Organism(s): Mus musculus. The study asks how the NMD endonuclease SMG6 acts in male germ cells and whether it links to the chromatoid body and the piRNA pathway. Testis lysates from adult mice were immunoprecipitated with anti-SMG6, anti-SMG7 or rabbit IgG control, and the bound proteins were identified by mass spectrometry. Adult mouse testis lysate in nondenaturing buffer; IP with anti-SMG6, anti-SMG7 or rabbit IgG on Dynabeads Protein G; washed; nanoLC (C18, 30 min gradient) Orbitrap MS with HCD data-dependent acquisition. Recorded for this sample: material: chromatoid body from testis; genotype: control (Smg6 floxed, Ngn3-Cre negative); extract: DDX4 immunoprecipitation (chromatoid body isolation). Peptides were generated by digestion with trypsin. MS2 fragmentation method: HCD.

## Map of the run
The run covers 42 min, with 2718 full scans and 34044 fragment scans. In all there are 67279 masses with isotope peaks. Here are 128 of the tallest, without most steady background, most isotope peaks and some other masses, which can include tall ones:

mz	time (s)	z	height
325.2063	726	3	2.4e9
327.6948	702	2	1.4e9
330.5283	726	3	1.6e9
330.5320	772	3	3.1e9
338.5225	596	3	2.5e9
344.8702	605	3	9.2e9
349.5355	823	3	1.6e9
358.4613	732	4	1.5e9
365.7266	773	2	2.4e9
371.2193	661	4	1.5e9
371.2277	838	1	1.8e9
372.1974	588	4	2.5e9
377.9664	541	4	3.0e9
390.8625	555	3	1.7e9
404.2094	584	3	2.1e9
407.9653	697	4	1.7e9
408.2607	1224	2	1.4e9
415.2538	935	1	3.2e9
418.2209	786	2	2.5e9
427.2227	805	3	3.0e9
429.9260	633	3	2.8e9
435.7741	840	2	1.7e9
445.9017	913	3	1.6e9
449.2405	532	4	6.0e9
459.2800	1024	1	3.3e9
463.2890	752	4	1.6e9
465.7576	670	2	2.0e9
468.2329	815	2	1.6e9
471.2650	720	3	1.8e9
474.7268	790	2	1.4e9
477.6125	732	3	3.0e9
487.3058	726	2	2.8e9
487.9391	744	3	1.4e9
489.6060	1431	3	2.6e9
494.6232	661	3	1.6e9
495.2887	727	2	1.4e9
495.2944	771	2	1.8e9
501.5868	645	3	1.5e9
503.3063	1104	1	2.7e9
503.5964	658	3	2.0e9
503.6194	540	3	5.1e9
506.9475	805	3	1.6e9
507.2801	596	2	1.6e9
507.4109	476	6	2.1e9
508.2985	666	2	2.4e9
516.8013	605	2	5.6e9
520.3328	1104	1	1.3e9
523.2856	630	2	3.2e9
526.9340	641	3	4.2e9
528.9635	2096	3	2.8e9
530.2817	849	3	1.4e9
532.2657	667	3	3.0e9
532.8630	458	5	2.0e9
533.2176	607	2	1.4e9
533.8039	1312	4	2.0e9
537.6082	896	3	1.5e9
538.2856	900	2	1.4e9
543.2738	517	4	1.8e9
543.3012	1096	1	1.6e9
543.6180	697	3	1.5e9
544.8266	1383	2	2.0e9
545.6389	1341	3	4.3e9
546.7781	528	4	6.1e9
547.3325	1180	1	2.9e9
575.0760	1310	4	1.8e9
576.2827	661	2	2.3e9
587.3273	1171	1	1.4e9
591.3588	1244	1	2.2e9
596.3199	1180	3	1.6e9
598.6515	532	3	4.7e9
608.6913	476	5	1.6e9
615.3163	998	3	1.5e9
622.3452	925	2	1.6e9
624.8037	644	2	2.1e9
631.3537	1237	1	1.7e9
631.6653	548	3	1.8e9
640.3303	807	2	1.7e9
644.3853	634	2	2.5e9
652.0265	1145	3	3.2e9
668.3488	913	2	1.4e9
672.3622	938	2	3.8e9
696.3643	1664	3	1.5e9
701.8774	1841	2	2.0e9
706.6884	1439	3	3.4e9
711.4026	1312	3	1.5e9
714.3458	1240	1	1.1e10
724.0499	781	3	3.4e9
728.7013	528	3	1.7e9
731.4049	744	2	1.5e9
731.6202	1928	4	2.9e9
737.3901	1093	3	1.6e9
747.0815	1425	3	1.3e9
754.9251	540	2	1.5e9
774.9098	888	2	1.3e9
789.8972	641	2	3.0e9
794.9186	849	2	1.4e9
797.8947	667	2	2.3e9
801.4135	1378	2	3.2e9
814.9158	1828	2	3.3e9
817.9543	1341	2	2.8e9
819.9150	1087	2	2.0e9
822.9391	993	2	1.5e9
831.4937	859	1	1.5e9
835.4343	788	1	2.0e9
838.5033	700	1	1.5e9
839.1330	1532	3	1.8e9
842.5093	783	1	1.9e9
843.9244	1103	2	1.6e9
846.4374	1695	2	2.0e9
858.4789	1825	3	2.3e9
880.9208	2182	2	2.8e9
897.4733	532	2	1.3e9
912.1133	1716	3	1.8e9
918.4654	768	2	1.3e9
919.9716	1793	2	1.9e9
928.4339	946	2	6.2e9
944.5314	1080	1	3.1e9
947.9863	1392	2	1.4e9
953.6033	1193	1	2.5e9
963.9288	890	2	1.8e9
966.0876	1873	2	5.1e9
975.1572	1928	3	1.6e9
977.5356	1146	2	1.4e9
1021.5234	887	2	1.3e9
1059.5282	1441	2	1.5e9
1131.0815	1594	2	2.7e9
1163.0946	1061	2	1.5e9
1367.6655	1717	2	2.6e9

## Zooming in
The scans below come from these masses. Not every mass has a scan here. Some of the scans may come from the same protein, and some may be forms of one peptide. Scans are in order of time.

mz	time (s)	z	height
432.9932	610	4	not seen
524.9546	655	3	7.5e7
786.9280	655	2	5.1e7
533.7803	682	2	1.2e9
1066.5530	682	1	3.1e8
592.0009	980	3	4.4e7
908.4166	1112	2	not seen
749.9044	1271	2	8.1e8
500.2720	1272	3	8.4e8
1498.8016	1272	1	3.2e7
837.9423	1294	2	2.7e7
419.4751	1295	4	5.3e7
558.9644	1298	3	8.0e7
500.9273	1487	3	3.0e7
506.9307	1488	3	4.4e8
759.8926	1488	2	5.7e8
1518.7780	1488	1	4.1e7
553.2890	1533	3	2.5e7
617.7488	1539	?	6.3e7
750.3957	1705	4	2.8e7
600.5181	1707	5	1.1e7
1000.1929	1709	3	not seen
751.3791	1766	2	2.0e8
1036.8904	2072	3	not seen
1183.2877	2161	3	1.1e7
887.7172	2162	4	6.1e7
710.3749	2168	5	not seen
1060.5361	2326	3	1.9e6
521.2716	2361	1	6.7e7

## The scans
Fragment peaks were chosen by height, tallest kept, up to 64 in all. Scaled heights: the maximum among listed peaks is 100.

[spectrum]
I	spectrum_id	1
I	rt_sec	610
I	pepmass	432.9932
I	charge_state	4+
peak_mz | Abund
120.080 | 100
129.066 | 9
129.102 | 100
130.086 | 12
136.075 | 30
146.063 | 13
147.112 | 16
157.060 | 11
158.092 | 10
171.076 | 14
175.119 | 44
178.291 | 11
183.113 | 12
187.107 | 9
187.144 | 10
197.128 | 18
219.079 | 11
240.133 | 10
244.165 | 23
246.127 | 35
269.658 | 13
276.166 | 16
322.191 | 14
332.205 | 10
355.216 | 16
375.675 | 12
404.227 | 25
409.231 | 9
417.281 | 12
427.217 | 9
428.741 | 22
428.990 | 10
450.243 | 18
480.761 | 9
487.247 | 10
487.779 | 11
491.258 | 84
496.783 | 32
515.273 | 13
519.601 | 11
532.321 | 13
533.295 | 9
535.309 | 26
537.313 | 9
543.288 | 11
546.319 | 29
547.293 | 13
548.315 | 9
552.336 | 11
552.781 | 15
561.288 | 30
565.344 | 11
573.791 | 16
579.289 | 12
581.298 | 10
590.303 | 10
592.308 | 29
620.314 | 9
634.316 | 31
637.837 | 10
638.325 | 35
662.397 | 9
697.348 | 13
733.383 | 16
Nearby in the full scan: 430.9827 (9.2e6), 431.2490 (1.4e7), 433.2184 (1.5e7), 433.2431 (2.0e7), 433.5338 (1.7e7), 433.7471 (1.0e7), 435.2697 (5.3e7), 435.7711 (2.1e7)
Sequences that fit:
#1 RLQHKVTEVFSQTR	99%
Annotated peaks: 175.12 [y1 +R] | 276.17 [y2 +T] | 404.23 [y3 +Q] | 491.26 [y4 +S] | 638.33 [y5 +F] | 535.31 [b4] | 332.21 [b5++ +K] | 496.78 [b8++ +VTE] | 546.32 [b9++ +V] | 158.09 [y1-NH3] | 620.31 [y5-H2O] | 487.78 [b8-H2O++] | 537.31 [b9-H2O++] | 120.08 [imm F]

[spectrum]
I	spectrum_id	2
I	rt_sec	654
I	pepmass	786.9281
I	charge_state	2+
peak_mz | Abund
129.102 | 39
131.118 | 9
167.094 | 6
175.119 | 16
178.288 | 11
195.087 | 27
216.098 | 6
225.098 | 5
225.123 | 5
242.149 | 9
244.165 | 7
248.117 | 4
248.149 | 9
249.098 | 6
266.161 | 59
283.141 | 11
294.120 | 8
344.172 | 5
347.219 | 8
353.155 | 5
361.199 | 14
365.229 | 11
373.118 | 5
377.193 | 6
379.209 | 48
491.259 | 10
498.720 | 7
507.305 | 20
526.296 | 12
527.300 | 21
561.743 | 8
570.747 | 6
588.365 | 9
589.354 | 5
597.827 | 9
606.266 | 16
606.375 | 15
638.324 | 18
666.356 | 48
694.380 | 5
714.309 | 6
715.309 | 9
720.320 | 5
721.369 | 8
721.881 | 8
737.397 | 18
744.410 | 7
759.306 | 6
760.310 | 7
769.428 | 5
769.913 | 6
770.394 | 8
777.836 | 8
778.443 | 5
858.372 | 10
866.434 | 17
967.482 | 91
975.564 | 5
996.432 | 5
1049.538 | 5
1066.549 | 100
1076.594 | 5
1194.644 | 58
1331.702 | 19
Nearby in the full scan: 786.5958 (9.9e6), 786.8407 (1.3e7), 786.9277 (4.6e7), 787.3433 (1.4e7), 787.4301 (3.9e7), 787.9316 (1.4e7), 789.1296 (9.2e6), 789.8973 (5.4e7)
Compared with scan 1, the neutral mass is about 156.10 Da lighter. Recurring here: scan 1's y1, y4 and y5. Moved by the same mass: scan 1's b4 to 379.21 (b3 here).
Sequences that fit:
#1 LQHKVTEVFSQTR	99%
Annotated peaks: 175.12 [y1 +R] | 491.26 [y4 +SQT] | 638.32 [y5 +F] | 737.40 [y6 +V] | 866.43 [y7 +E] | 967.48 [y8 +T] | 1066.55 [y9 +V] | 1194.64 [y10 +K] | 597.83 [y10++] | 1331.70 [y11 +H] | 666.36 [y11++] | 242.15 [b2 +LQ] | 379.21 [b3 +H] | 507.31 [b4 +K] | 606.38 [b5 +V] | 225.12 [b2-NH3] | 361.20 [b3-H2O] | 588.37 [b5-H2O] | 216.10 [internal-SQ] | 266.16 [internal-HK] | 365.23 [internal-HKV]

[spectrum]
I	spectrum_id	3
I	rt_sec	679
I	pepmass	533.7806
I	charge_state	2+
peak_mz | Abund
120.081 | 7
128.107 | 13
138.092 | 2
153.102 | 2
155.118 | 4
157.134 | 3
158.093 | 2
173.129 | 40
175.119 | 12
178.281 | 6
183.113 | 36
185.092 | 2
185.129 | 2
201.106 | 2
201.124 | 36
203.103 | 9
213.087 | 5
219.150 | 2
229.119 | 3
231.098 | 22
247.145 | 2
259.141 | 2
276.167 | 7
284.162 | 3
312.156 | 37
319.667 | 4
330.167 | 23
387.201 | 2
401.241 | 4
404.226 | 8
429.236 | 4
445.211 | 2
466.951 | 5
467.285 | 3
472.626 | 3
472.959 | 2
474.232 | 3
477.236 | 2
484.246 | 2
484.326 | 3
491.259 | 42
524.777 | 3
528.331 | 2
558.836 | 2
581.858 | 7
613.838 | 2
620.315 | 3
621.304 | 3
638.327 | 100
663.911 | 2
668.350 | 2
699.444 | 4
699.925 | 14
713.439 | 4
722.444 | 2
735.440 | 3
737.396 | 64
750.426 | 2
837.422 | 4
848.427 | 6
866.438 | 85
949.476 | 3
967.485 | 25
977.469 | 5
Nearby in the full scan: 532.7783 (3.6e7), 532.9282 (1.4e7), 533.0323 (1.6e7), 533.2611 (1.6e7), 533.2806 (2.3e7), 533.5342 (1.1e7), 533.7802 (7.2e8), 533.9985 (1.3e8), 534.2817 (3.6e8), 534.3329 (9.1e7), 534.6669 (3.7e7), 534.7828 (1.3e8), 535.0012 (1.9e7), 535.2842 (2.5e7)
Against scan 2, the neutral mass is about 506.29 Da lighter. The peaks in common include scan 2's y1, y4, y5, y6, y7 and y8.
Sequences that fit:
#1 VTEVFSQTR	99%
Annotated peaks: 175.12 [y1 +R] | 276.17 [y2 +T] | 404.23 [y3 +Q] | 491.26 [y4 +S] | 638.33 [y5 +F] | 319.67 [y5++] | 737.40 [y6 +V] | 866.44 [y7 +E] | 967.49 [y8 +T] | 484.25 [y8++] | 201.12 [b2 +VT] | 330.17 [b3 +E] | 429.24 [b4 +V] | 158.09 [y1-NH3] | 259.14 [y2-NH3] | 387.20 [y3-NH3] | 474.23 [y4-NH3] | 620.32 [y5-H2O] | 621.30 [y5-NH3] | 848.43 [y7-H2O] | 949.48 [y8-H2O] | 183.11 [b2-H2O] | 312.16 [b3-H2O] | 173.13 [a2] | 401.24 [a4] | 524.78 [p-H2O++] | 203.10 [internal-TE-CO] | 213.09 [internal-TE-H2O] | 219.15 [internal-VF-CO] | 229.12 [internal-EV] | 231.10 [internal-TE] | 247.15 [internal-VF] | 477.24 [internal-TEVF] | 120.08 [imm F]

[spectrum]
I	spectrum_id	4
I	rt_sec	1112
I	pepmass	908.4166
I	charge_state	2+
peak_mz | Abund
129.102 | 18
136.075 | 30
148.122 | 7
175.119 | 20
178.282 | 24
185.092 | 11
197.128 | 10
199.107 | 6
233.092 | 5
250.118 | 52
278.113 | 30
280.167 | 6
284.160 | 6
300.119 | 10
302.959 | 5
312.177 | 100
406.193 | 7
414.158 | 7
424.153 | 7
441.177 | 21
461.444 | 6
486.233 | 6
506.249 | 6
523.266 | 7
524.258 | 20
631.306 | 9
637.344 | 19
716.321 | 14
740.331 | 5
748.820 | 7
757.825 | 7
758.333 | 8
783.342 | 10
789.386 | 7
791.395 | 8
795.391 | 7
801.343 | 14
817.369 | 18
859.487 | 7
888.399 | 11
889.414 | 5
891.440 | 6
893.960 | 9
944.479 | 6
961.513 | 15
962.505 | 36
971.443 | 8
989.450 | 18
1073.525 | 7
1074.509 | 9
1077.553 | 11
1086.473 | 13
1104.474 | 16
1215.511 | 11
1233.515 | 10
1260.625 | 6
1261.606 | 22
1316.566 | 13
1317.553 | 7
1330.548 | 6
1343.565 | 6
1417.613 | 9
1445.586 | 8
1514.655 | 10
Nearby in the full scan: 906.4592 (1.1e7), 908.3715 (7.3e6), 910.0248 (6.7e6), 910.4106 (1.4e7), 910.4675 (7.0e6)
Sequences that fit:
#1 NYYNPSDPIDIPN[Deamidated]HR	99%
Annotated peaks: 175.12 [y1 +R] | 312.18 [y2 +H] | 524.26 [y4 +PN[Deamidated]] | 637.34 [y5 +I] | 962.51 [y8 +PID] | 1261.61 [y11 +PSD] | 631.31 [y11++] | 278.11 [b2 +NY] | 441.18 [b3 +Y] | 506.25 [y4-H2O] | 424.15 [b3-NH3] | 250.12 [a2] | 185.09 [internal-PS] | 300.12 [internal-PSD] | 414.16 [internal-NPSD] | 136.08 [imm Y]

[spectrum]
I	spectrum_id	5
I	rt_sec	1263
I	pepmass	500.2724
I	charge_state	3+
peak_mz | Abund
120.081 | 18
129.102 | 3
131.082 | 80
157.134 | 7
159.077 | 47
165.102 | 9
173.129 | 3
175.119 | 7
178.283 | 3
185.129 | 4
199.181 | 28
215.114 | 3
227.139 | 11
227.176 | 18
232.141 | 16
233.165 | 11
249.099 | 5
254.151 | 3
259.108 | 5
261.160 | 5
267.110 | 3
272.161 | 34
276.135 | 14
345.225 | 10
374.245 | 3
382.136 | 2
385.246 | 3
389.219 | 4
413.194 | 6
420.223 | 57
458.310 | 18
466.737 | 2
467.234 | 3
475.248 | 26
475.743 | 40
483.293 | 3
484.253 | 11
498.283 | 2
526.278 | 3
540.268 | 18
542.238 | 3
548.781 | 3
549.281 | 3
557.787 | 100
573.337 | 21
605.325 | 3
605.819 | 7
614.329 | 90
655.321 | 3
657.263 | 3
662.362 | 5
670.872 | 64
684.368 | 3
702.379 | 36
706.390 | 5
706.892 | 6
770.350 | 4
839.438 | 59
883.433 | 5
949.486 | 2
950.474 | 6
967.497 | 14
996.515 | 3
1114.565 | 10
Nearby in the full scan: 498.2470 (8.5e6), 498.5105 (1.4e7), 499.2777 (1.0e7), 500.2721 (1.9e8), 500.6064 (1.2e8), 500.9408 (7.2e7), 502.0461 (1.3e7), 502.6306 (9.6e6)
Sequences that fit:
#1 SALLFQHEDLIGR	99%
Annotated peaks: 175.12 [y1 +R] | 232.14 [y2 +G] | 345.23 [y3 +I] | 458.31 [y4 +L] | 573.34 [y5 +D] | 702.38 [y6 +E] | 839.44 [y7 +H] | 420.22 [y7++] | 967.50 [y8 +Q] | 484.25 [y8++] | 1114.57 [y9 +F] | 557.79 [y9++] | 614.33 [y10++ +L] | 670.87 [y11++ +L] | 706.39 [y12++ +A] | 159.08 [b2 +SA] | 272.16 [b3 +L] | 385.25 [b4 +L] | 215.11 [y2-NH3] | 684.37 [y6-H2O] | 949.49 [y8-H2O] | 950.47 [y8-NH3] | 475.25 [y8-H2O++] | 475.74 [y8-NH3++] | 548.78 [y9-H2O++] | 605.33 [y10-H2O++] | 605.82 [y10-NH3++] | 662.36 [y11-NH3++] | 254.15 [b3-H2O] | 131.08 [a2] | 157.13 [internal-AL-CO] | 185.13 [internal-AL] | 199.18 [internal-LL-CO] | 227.18 [internal-LL] | 233.17 [internal-LF-CO] | 249.10 [internal-HE-H2O] | 261.16 [internal-LF] | 267.11 [internal-HE] | 276.14 [internal-FQ] | 374.25 [internal-LLF] | 382.14 [internal-HED] | 389.22 [internal-LFQ] | 413.19 [internal-FQH] | 526.28 [internal-LFQH] | 542.24 [internal-FQHE] | 120.08 [imm F] | 549.28 [y9-H2O++ isotope] | 706.89 [y12++ isotope]

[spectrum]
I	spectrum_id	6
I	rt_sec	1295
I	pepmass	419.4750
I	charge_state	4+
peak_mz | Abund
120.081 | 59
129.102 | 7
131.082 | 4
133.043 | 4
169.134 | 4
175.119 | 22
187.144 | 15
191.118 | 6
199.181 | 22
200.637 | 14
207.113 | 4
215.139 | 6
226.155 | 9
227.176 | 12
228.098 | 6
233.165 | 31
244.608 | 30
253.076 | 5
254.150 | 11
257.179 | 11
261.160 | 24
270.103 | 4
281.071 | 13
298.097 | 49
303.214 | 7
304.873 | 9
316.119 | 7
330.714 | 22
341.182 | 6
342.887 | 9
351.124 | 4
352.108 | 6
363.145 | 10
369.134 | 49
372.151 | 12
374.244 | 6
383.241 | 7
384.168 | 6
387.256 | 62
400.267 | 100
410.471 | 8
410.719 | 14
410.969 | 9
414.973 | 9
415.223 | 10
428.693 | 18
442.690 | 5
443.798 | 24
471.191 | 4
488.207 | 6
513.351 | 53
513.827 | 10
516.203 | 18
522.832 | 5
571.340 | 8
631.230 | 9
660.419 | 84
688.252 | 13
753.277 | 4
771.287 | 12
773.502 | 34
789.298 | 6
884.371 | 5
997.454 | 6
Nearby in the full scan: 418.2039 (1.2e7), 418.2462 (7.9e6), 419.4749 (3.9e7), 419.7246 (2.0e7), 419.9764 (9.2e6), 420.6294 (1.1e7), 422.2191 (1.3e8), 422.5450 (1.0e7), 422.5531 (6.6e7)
Sequences that fit:
#1 C[Carbamidomethyl]HAFDGTILFLPKR	99%
Annotated peaks: 175.12 [y1 +R] | 303.21 [y2 +K] | 400.27 [y3 +P] | 200.64 [y3++] | 513.35 [y4 +L] | 257.18 [y4++] | 660.42 [y5 +F] | 330.71 [y5++] | 773.50 [y6 +L] | 387.26 [y6++] | 443.80 [y7++ +I] | 522.83 [y9++ +GT] | 298.10 [b2 +C[Carbamidomethyl]H] | 369.13 [b3 +A] | 516.20 [b4 +F] | 631.23 [b5 +D] | 316.12 [b5++] | 688.25 [b6 +G] | 789.30 [b7 +T] | 383.24 [y3-NH3] | 513.83 [y9-H2O++] | 571.34 [y10-H2O++] | 351.12 [b3-H2O] | 771.29 [b7-H2O] | 884.37 [b8-H2O] | 442.69 [b8-H2O++] | 997.45 [b9-H2O] | 133.04 [a1] | 270.10 [a2] | 488.21 [a4] | 414.97 [p-H2O++++] | 415.22 [p-NH3++++] | 187.14 [internal-TI-CO] | 199.18 [internal-IL-CO] | 215.14 [internal-TI] | 226.16 [internal-PK] | 227.18 [internal-IL] | 233.17 [internal-LF-CO] | 261.16 [internal-LF] | 374.24 [internal-ILF] | 120.08 [imm F]

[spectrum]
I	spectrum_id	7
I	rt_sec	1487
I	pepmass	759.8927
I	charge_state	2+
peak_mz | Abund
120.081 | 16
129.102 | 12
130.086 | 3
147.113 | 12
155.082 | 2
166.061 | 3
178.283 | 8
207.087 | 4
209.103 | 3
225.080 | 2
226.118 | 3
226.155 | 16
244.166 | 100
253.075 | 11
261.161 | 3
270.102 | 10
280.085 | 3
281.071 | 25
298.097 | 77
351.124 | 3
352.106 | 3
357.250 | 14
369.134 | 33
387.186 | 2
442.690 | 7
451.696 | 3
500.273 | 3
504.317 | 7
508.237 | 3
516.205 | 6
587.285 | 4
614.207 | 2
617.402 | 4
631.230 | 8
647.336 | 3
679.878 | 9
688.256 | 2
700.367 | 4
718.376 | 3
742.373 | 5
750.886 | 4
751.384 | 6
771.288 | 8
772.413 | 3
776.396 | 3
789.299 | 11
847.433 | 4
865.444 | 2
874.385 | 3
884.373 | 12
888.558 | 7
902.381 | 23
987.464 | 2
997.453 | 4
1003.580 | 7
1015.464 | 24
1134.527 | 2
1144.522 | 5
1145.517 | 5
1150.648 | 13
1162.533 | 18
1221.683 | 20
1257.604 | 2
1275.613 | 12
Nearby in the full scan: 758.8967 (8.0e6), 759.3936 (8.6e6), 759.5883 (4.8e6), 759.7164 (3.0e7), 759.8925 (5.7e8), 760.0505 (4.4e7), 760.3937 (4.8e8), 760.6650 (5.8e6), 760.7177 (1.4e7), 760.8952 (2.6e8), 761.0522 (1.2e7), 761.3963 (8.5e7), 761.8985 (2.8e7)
Compared with scan 6, this peptide measures about 156.10 Da lighter. Recurring here: that scan's b2, b3, b4, b5, b6 and b7. Shifted by that mass: that scan's y2 to 147.11 (y1 here), y3 to 244.17 (y2 here), y4 to 357.25 (y3 here), y5 to 504.32 (y4 here), y6 to 617.40 (y5 here).
Sequences that fit:
#1 C[Carbamidomethyl]HAFDGTILFLPK	99%
Annotated peaks: 147.11 [y1 +K] | 244.17 [y2 +P] | 357.25 [y3 +L] | 504.32 [y4 +F] | 617.40 [y5 +L] | 888.56 [y8 +GTI] | 1003.58 [y9 +D] | 1150.65 [y10 +F] | 1221.68 [y11 +A] | 679.88 [y12++ +H] | 298.10 [b2 +C[Carbamidomethyl]H] | 369.13 [b3 +A] | 516.21 [b4 +F] | 631.23 [b5 +D] | 688.26 [b6 +G] | 789.30 [b7 +T] | 902.38 [b8 +I] | 451.70 [b8++] | 1015.46 [b9 +L] | 508.24 [b9++] | 1162.53 [b10 +F] | 1275.61 [b11 +L] | 129.10 [y1-H2O] | 130.09 [y1-NH3] | 226.16 [y2-H2O] | 280.09 [b2-H2O] | 351.12 [b3-H2O] | 771.29 [b7-H2O] | 884.37 [b8-H2O] | 442.69 [b8-H2O++] | 997.45 [b9-H2O] | 1144.52 [b10-H2O] | 1257.60 [b11-H2O] | 270.10 [a2] | 874.39 [a8] | 750.89 [p-H2O++] | 751.38 [p-NH3++] | 209.10 [internal-HA] | 261.16 [internal-LF] | 387.19 [internal-DGTI] | 120.08 [imm F] | 1145.52 [b10-H2O isotope]

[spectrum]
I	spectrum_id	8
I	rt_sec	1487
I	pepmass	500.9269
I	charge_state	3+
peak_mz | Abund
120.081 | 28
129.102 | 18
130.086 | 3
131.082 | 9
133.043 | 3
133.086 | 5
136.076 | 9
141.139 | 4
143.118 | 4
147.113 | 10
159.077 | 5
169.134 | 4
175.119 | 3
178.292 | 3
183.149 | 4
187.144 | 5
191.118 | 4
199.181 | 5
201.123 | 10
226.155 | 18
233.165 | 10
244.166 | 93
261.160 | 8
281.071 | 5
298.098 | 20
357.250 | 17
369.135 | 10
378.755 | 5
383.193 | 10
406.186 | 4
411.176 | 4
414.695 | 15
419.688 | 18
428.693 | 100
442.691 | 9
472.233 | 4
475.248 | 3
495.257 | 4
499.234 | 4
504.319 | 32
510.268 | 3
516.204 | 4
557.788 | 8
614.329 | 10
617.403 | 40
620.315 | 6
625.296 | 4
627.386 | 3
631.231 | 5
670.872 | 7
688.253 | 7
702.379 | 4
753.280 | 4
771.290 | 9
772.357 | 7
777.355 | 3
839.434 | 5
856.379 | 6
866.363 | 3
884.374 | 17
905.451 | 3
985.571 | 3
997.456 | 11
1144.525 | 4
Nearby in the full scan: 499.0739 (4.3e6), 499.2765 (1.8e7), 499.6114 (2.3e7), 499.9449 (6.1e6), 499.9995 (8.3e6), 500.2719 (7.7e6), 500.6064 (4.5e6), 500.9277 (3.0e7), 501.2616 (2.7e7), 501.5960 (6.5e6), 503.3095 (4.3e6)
Relative to scan 7, the neutral mass is about 18.01 Da lighter. Recurring here: scan 7's b4, b5, b6, y1, y2, y3, y4 and y5. Moved by the same mass, divided by the ion's charge: that scan's b7 to 771.29, b8 to 884.37, b8++ to 442.69, b9 to 997.46, b9++ to 499.23.
Sequences that fit:
#1 C[Carbamidomethyl]HAFDGT[Dehydrated]ILFLPK	90%
Annotated peaks: 147.11 [y1 +K] | 244.17 [y2 +P] | 357.25 [y3 +L] | 504.32 [y4 +F] | 617.40 [y5 +L] | 985.57 [y9] | 670.87 [y12++ +HAF] | 298.10 [b2 +C[Carbamidomethyl]H] | 369.14 [b3 +A] | 516.20 [b4 +F] | 631.23 [b5 +D] | 688.25 [b6 +G] | 771.29 [b7 +T[Dehydrated]] | 884.37 [b8 +I] | 442.69 [b8++] | 997.46 [b9 +L] | 499.23 [b9++] | 1144.53 [b10 +F] | 129.10 [y1-H2O] | 130.09 [y1-NH3] | 226.16 [y2-H2O] | 753.28 [b7-H2O] | 866.36 [b8-H2O] | 133.04 [a1] | 856.38 [a8] | 495.26 [p-NH3+++] | 233.17 [internal-LF-CO] | 261.16 [internal-LF] | 120.08 [imm F]

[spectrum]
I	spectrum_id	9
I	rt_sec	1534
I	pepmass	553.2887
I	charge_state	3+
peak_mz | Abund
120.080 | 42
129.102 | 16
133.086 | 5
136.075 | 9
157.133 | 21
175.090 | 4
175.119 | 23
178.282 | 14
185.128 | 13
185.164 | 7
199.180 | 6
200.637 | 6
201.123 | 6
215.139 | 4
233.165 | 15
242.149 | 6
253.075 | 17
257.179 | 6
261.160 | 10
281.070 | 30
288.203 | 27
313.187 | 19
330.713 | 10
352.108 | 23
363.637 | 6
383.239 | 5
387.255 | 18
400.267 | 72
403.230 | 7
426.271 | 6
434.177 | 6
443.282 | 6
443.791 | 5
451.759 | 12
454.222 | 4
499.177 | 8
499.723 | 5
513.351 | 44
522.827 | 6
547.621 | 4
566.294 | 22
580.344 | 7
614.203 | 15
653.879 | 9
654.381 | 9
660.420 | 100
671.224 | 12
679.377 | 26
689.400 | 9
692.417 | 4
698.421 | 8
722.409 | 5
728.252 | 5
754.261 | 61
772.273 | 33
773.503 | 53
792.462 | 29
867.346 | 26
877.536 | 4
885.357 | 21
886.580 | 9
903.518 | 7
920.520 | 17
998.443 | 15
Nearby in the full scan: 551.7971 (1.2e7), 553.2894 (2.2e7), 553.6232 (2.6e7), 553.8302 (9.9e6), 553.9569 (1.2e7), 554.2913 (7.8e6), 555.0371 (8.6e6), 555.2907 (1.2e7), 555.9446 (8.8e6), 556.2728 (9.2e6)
Compared with scan 6, this peptide measures about 17.03 Da lighter. The peaks in common include that scan's y3++, y4, y4++, y5, y5++, y6, y6++ and y9++. Shifted by that mass: that scan's b2 to 281.07, b3 to 352.11, b4 to 499.18, b5 to 614.20, b6 to 671.22.
Sequences that fit:
#1 C[Pyro-carbamidomethyl]HAFDGTILFLPKR	75%
#2 anything else	25%
Annotated peaks: 175.12 [y1 +R] | 400.27 [y3 +PK] | 200.64 [y3++] | 513.35 [y4 +L] | 257.18 [y4++] | 660.42 [y5 +F] | 330.71 [y5++] | 773.50 [y6 +L] | 387.26 [y6++] | 886.58 [y7 +I] | 522.83 [y9++ +GT] | 580.34 [y10++ +D] | 653.88 [y11++ +F] | 689.40 [y12++ +A] | 281.07 [b2 +C[Pyro-carbamidomethyl]H] | 352.11 [b3 +A] | 499.18 [b4 +F] | 614.20 [b5 +D] | 671.22 [b6 +G] | 772.27 [b7 +T] | 885.36 [b8 +I] | 998.44 [b9 +L] | 499.72 [b9++] | 383.24 [y3-NH3] | 754.26 [b7-H2O] | 867.35 [b8-H2O] | 434.18 [b8-H2O++] | 253.08 [a2] | 215.14 [internal-TI] | 233.17 [internal-LF-CO] | 261.16 [internal-LF] | 120.08 [imm F] | 654.38 [y11++ isotope]

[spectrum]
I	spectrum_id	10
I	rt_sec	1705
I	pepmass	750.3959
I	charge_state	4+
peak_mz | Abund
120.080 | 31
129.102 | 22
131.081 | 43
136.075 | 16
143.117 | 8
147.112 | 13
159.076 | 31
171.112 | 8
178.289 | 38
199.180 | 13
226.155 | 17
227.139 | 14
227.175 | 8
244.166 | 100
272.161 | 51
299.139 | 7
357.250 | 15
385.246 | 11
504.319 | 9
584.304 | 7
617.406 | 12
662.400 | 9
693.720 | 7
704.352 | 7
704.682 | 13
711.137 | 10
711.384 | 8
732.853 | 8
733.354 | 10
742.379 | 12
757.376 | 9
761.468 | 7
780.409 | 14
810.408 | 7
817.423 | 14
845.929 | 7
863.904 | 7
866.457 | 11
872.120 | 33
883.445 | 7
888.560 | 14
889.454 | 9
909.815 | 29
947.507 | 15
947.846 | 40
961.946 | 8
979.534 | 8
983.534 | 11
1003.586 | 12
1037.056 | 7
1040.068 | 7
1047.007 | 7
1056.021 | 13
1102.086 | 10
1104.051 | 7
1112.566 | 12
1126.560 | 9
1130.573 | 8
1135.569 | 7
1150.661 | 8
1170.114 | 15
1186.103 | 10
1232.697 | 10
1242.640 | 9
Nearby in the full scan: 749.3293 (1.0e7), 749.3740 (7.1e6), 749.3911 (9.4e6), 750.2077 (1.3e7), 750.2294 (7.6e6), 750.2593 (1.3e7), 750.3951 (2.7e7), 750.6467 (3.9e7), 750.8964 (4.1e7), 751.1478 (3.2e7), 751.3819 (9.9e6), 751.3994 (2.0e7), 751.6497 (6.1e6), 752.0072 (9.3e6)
Against scan 7, the neutral mass is about 1479.78 Da heavier. Shared peaks include scan 7's y1, y2, y3, y4, y5, y8, y9 and y10.
Sequences that fit:
#1 SALLFQHEDLIGRC[Carbamidomethyl]HAFDGTILFLPK	99%
Annotated peaks: 147.11 [y1 +K] | 244.17 [y2 +P] | 357.25 [y3 +L] | 504.32 [y4 +F] | 617.41 [y5 +L] | 888.56 [y8 +GTI] | 1003.59 [y9 +D] | 1150.66 [y10 +F] | 866.46 [y15++] | 979.53 [y17++ +LI] | 1037.06 [y18++ +D] | 1170.11 [y20++ +HE] | 780.41 [y20+++] | 872.12 [y22+++ +FQ] | 909.82 [y23+++ +L] | 947.51 [y24+++ +L] | 159.08 [b2 +SA] | 272.16 [b3 +L] | 385.25 [b4 +L] | 889.45 [b15++] | 1056.02 [b18++ +AFD] | 704.35 [b18+++] | 129.10 [y1-H2O] | 226.16 [y2-H2O] | 227.14 [y2-NH3] | 1047.01 [b18-H2O++] | 131.08 [a2] | 143.12 [internal-IG-CO] | 171.11 [internal-IG] | 199.18 [internal-LL-CO] | 227.18 [internal-LL] | 120.08 [imm F] | 704.68 [b18+++ isotope] | 947.85 [y24+++ isotope]

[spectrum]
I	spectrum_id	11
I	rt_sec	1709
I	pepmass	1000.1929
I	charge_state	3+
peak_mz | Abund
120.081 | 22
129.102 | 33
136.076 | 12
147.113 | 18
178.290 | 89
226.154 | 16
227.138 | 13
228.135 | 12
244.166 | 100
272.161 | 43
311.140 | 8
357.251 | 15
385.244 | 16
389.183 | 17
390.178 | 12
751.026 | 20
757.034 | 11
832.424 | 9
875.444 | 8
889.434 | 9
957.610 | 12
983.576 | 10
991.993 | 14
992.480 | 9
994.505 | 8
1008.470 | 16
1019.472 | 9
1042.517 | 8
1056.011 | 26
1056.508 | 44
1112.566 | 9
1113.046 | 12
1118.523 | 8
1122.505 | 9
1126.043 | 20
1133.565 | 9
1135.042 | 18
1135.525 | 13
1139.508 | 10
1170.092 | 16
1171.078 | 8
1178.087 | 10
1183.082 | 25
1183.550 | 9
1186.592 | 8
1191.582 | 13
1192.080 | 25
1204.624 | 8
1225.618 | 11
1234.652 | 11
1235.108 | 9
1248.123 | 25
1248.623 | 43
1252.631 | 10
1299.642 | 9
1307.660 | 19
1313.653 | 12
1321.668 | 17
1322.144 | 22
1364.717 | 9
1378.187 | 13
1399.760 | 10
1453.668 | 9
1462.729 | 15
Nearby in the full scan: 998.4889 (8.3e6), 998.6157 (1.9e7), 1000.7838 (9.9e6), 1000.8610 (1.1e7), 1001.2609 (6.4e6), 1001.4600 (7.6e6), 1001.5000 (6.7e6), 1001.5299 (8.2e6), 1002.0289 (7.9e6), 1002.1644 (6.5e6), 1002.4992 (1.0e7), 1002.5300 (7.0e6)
Same neutral mass as scan 10, in a different charge state and at about the same time. Recurring here: scan 10's b3, b4, b15++, b18++, y1, y2, y3 and y20++.
Sequences that fit:
#1 SALLFQHEDLIGRC[Carbamidomethyl]HAFDGTILFLPK	90%
Annotated peaks: 147.11 [y1 +K] | 244.17 [y2 +P] | 357.25 [y3 +L] | 1170.09 [y20++] | 1307.66 [y22++ +FQ] | 272.16 [b3 +SAL] | 385.24 [b4 +L] | 889.43 [b15++] | 1056.01 [b18++ +AFD] | 1135.04 [b20++ +GT] | 1191.58 [b21++ +I] | 1248.12 [b22++ +L] | 1321.67 [b23++ +F] | 1378.19 [b24++ +L] | 129.10 [y1-H2O] | 226.15 [y2-H2O] | 227.14 [y2-NH3] | 1225.62 [y21-NH3++] | 1126.04 [b20-H2O++] | 1183.08 [b21-NH3++] | 994.51 [p-NH3+++] | 120.08 [imm F] | 1056.51 [b18++ isotope] | 1192.08 [b21++ isotope] | 1248.62 [b22++ isotope]

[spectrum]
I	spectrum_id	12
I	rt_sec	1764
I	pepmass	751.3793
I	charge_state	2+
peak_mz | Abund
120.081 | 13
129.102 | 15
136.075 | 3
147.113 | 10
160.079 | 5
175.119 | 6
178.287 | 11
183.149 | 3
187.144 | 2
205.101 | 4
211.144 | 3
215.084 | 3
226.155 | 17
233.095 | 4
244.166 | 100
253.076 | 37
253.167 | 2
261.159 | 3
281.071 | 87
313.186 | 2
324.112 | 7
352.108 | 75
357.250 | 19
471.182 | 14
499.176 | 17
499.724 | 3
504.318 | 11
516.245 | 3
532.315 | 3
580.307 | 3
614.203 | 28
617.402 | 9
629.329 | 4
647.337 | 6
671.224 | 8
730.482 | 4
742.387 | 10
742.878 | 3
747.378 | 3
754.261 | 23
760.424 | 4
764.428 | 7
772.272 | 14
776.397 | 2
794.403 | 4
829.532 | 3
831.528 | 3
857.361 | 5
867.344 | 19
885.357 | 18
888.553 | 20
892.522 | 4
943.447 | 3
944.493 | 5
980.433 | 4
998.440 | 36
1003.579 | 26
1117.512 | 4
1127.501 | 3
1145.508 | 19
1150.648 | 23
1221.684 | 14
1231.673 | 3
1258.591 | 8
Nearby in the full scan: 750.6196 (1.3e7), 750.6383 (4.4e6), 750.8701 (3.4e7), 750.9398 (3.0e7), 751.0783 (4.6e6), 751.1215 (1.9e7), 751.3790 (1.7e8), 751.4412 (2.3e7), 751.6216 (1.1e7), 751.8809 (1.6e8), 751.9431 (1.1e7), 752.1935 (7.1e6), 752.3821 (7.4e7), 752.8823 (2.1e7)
Against scan 7, the neutral mass is about 17.03 Da lighter. Recurring here: scan 7's y2, y3, y4, y5, y8, y9, y10 and y11. Shifted by that mass: that scan's b2 to 281.07, b3 to 352.11, b4 to 499.18, b5 to 614.20, b6 to 671.22.
Sequences that fit:
#1 C[Pyro-carbamidomethyl]HAFDGTILFLPK	75%
#2 anything else	25%
Annotated peaks: 147.11 [y1 +K] | 244.17 [y2 +P] | 357.25 [y3 +L] | 504.32 [y4 +F] | 617.40 [y5 +L] | 730.48 [y6 +I] | 831.53 [y7 +T] | 888.55 [y8 +G] | 1003.58 [y9 +D] | 1150.65 [y10 +F] | 1221.68 [y11 +A] | 281.07 [b2 +C[Pyro-carbamidomethyl]H] | 352.11 [b3 +A] | 499.18 [b4 +F] | 614.20 [b5 +D] | 671.22 [b6 +G] | 772.27 [b7 +T] | 885.36 [b8 +I] | 998.44 [b9 +L] | 499.72 [b9++] | 1145.51 [b10 +F] | 1258.59 [b11 +L] | 129.10 [y1-H2O] | 226.16 [y2-H2O] | 754.26 [b7-H2O] | 867.34 [b8-H2O] | 980.43 [b9-H2O] | 1127.50 [b10-H2O] | 253.08 [a2] | 324.11 [a3] | 471.18 [a4] | 857.36 [a8] | 1117.51 [a10] | 183.15 [internal-LP-CO] | 211.14 [internal-LP] | 261.16 [internal-LF] | 120.08 [imm F]

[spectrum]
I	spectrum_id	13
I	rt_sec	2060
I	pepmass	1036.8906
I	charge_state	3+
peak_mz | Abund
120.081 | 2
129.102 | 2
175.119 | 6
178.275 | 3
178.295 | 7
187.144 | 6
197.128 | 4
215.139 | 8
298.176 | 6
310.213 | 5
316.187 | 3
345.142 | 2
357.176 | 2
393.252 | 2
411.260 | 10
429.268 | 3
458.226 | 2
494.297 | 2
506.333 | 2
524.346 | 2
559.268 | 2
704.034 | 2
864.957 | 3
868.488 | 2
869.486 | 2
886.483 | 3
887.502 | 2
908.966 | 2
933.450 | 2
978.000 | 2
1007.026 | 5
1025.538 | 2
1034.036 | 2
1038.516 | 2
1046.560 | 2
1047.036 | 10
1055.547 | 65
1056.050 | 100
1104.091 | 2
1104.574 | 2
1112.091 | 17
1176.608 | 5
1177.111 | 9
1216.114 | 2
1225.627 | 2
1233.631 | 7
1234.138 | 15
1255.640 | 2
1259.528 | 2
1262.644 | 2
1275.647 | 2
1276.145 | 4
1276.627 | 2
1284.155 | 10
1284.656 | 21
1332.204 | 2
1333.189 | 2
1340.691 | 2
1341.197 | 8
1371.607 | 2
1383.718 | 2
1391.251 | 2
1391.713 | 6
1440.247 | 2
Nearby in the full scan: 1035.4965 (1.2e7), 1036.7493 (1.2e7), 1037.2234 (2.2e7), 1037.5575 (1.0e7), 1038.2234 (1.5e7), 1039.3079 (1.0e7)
Sequences that fit:
#1 ITITLTNELPPTSPTC[Carbamidomethyl]LQFYNIIFRR	90%
Annotated peaks: 175.12 [y1 +R] | 1007.03 [y16++] | 1055.55 [y17++ +P] | 1112.09 [y18++ +L] | 1176.61 [y19++ +E] | 1233.63 [y20++ +N] | 1284.16 [y21++ +T] | 1340.69 [y22++ +L] | 215.14 [b2 +IT] | 429.27 [b4 +IT] | 886.48 [b8] | 1047.04 [y17-NH3++] | 1275.65 [y21-NH3++] | 197.13 [b2-H2O] | 310.21 [b3-H2O] | 411.26 [b4-H2O] | 524.35 [b5-H2O] | 868.49 [b8-H2O] | 187.14 [a2] | 298.18 [internal-TIT-H2O] | 316.19 [internal-TIT] | 345.14 [internal-TNE] | 357.18 [internal-NEL] | 458.23 [internal-LTNE] | 120.08 [imm F] | 869.49 [b8-H2O isotope] | 1056.05 [y17++ isotope] | 1177.11 [y19++ isotope] | 1234.14 [y20++ isotope] | 1276.15 [y21-NH3++ isotope] | 1284.66 [y21++ isotope]

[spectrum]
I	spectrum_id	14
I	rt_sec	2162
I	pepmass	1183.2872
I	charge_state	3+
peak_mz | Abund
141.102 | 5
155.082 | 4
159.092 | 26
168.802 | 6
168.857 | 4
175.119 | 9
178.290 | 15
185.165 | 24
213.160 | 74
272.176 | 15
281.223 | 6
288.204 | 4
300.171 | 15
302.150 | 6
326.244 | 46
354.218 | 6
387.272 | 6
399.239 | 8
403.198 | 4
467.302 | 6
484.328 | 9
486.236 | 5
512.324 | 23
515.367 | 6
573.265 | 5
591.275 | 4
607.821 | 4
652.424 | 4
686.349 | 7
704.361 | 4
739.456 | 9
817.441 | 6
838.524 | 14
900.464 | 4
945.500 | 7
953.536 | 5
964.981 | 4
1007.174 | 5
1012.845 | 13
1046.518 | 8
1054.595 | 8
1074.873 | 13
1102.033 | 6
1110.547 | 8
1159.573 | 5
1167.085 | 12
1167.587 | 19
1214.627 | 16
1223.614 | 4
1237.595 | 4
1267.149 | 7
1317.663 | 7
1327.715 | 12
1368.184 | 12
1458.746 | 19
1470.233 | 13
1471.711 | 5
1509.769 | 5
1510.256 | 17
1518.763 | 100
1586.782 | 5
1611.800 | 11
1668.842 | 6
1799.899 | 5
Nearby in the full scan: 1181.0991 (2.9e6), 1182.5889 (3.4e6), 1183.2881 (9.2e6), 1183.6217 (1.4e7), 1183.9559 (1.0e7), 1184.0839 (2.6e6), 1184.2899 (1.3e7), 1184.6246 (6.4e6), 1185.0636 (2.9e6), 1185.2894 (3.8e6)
Sequences that fit:
#1 LVIWPGFTTSILQYENNIMLC[Carbamidomethyl]TDVSHKVLR	99%
Annotated peaks: 175.12 [y1 +R] | 288.20 [y2 +L] | 387.27 [y3 +V] | 515.37 [y4 +K] | 652.42 [y5 +H] | 739.46 [y6 +S] | 838.52 [y7 +V] | 953.54 [y8 +D] | 1054.60 [y9 +T] | 1214.63 [y10 +C[Carbamidomethyl]] | 607.82 [y10++] | 1327.72 [y11 +L] | 1458.75 [y12 +M] | 1799.90 [y15 +NNI] | 900.46 [y15++] | 964.98 [y16++ +E] | 1046.52 [y17++ +Y] | 1110.55 [y18++ +Q] | 1167.09 [y19++ +L] | 1223.61 [y20++ +I] | 1267.15 [y21++ +S] | 1317.66 [y22++ +T] | 1368.18 [y23++ +T] | 1470.23 [y25++ +GF] | 1518.76 [y26++ +P] | 1611.80 [y27++ +W] | 1074.87 [y27+++] | 213.16 [b2 +LV] | 326.24 [b3 +I] | 512.32 [b4 +W] | 1668.84 [y14-NH3] | 1102.03 [y18-NH3++] | 1509.77 [y26-H2O++] | 1510.26 [y26-NH3++] | 185.17 [a2] | 484.33 [a4] | 155.08 [internal-PG] | 272.18 [internal-IW-CO] | 300.17 [internal-IW] | 302.15 [internal-PGF] | 399.24 [internal-VIW] | 403.20 [internal-PGFT] | 591.28 [internal-PGFTTS] | 159.09 [imm W] | 1167.59 [y19++ isotope]

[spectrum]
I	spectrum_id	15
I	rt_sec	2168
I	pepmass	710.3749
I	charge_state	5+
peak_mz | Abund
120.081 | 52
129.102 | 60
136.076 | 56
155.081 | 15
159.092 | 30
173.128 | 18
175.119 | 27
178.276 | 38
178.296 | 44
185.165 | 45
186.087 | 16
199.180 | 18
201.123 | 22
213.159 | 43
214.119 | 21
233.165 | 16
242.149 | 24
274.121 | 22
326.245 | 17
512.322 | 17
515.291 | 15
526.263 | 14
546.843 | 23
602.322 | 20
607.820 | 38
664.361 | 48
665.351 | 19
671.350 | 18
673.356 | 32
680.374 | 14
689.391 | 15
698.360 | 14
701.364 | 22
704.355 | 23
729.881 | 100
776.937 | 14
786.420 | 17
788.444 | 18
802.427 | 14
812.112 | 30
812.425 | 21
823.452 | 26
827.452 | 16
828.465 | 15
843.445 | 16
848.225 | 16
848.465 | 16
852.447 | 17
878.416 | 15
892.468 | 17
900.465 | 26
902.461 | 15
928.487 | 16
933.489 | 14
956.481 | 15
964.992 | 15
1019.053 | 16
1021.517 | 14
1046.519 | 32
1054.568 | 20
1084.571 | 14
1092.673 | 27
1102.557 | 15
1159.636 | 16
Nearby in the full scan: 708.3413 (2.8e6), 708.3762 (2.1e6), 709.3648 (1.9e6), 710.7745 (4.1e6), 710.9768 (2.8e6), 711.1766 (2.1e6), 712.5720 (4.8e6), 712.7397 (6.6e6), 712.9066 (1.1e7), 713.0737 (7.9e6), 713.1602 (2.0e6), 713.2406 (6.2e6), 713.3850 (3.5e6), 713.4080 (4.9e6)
The same neutral mass as scan 14, in a different charge state and at about the same time. Recurring here: scan 14's b2, b3, b4, y1, y10++, y15++, y16++ and y17++.
Sequences that fit:
#1 LVIWPGFTTSILQYENNIMLC[Carbamidomethyl]TDVSHKVLR	90%
Annotated peaks: 175.12 [y1 +R] | 607.82 [y10++] | 664.36 [y11++ +L] | 729.88 [y12++ +M] | 786.42 [y13++ +I] | 843.45 [y14++ +N] | 900.47 [y15++ +N] | 964.99 [y16++ +E] | 1046.52 [y17++ +Y] | 213.16 [b2 +LV] | 326.25 [b3 +I] | 512.32 [b4 +W] | 956.48 [y16-NH3++] | 185.17 [a2] | 120.08 [imm F] | 136.08 [imm Y] | 159.09 [imm W]

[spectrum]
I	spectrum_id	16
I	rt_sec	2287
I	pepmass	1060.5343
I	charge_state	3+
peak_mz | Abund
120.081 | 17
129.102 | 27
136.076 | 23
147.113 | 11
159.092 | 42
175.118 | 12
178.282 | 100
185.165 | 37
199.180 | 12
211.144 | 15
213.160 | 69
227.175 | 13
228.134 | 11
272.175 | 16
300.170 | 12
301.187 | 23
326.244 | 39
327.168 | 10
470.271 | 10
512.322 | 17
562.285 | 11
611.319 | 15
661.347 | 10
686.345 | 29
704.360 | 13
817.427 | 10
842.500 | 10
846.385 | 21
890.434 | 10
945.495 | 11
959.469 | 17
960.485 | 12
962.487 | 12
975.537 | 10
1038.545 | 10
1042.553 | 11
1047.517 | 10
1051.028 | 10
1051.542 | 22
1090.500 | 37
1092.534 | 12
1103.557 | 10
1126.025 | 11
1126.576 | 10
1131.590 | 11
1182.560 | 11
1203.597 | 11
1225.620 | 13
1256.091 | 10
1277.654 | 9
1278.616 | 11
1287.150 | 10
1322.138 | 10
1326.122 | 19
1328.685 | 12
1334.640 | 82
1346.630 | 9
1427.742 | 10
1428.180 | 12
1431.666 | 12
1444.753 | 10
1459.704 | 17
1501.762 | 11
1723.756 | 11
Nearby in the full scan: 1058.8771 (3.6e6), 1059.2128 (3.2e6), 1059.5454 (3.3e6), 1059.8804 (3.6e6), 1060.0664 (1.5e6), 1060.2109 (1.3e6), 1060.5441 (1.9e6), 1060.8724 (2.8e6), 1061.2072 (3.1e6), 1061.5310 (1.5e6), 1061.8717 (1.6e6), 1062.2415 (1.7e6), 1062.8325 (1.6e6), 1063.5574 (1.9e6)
Against scan 15, this peptide measures about 368.26 Da lighter. Shared peaks include scan 15's b2, b3 and b4.
Sequences that fit:
#1 LVIWPGFTTSILQYENNIMLC[Carbamidomethyl]TDVSHK	90%
Annotated peaks: 147.11 [y1 +K] | 470.27 [y4 +VSH] | 686.35 [y6 +TD] | 846.39 [y7 +C[Carbamidomethyl]] | 959.47 [y8 +L] | 1090.50 [y9 +M] | 1203.60 [y10 +I] | 1431.67 [y12 +NN] | 1723.76 [y14 +YE] | 1334.64 [y23++] | 213.16 [b2 +LV] | 326.24 [b3 +I] | 512.32 [b4 +W] | 129.10 [y1-H2O] | 1326.12 [y23-NH3++] | 185.17 [a2] | 199.18 [internal-IL-CO] | 227.18 [internal-IL] | 228.13 [internal-NI] | 272.18 [internal-IW-CO] | 300.17 [internal-IW] | 120.08 [imm F] | 136.08 [imm Y] | 159.09 [imm W]

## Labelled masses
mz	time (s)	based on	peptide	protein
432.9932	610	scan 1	RLQHKVTEVFSQTR	Piwil1
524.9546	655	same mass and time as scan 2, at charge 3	LQHKVTEVFSQTR	Piwil1
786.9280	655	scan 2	LQHKVTEVFSQTR	Piwil1
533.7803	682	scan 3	VTEVFSQTR	Piwil1
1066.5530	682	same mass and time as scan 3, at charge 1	VTEVFSQTR	Piwil1
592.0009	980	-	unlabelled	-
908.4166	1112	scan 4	NYYNPSDPIDIPN[Deamidated]HR	Piwil1
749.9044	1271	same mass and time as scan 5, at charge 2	SALLFQHEDLIGR	Piwil1
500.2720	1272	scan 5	SALLFQHEDLIGR	Piwil1
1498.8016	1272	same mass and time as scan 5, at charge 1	SALLFQHEDLIGR	Piwil1
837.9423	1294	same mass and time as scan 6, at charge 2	C[Carbamidomethyl]HAFDGTILFLPKR	Piwil1
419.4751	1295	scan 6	C[Carbamidomethyl]HAFDGTILFLPKR	Piwil1
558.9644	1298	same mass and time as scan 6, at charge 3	C[Carbamidomethyl]HAFDGTILFLPKR	Piwil1
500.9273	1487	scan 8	C[Carbamidomethyl]HAFDGT[Dehydrated]ILFLPK	Piwil1
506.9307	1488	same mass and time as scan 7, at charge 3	C[Carbamidomethyl]HAFDGTILFLPK	Piwil1
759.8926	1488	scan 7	C[Carbamidomethyl]HAFDGTILFLPK	Piwil1
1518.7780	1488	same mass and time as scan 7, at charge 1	C[Carbamidomethyl]HAFDGTILFLPK	Piwil1
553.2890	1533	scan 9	C[Pyro-carbamidomethyl]HAFDGTILFLPKR (uncertain)	Piwil1, if the peptide is right
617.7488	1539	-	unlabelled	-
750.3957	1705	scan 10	SALLFQHEDLIGRC[Carbamidomethyl]HAFDGTILFLPK	Piwil1
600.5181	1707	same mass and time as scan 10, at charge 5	SALLFQHEDLIGRC[Carbamidomethyl]HAFDGTILFLPK	Piwil1
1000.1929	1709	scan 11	SALLFQHEDLIGRC[Carbamidomethyl]HAFDGTILFLPK	Piwil1
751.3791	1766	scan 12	C[Pyro-carbamidomethyl]HAFDGTILFLPK (uncertain)	Piwil1, if the peptide is right
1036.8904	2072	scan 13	ITITLTNELPPTSPTC[Carbamidomethyl]LQFYNIIFRR	Piwil1
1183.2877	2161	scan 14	LVIWPGFTTSILQYENNIMLC[Carbamidomethyl]TDVSHKVLR	Piwil1
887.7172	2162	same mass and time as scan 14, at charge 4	LVIWPGFTTSILQYENNIMLC[Carbamidomethyl]TDVSHKVLR	Piwil1
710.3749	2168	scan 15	LVIWPGFTTSILQYENNIMLC[Carbamidomethyl]TDVSHKVLR	Piwil1
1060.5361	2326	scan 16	LVIWPGFTTSILQYENNIMLC[Carbamidomethyl]TDVSHK	Piwil1
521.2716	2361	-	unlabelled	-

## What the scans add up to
- Scans 1, 2, 3, 4, 5, 6, 7, 8, 10, 11, 13, 14, 15 and 16: 11 peptides of Piwi-like protein 1 (Piwil1, Q9JMB7). These scans cover residues 148-187, 194-219 and 232-276 of its 862 residues. Scans 9 and 12 may belong here too.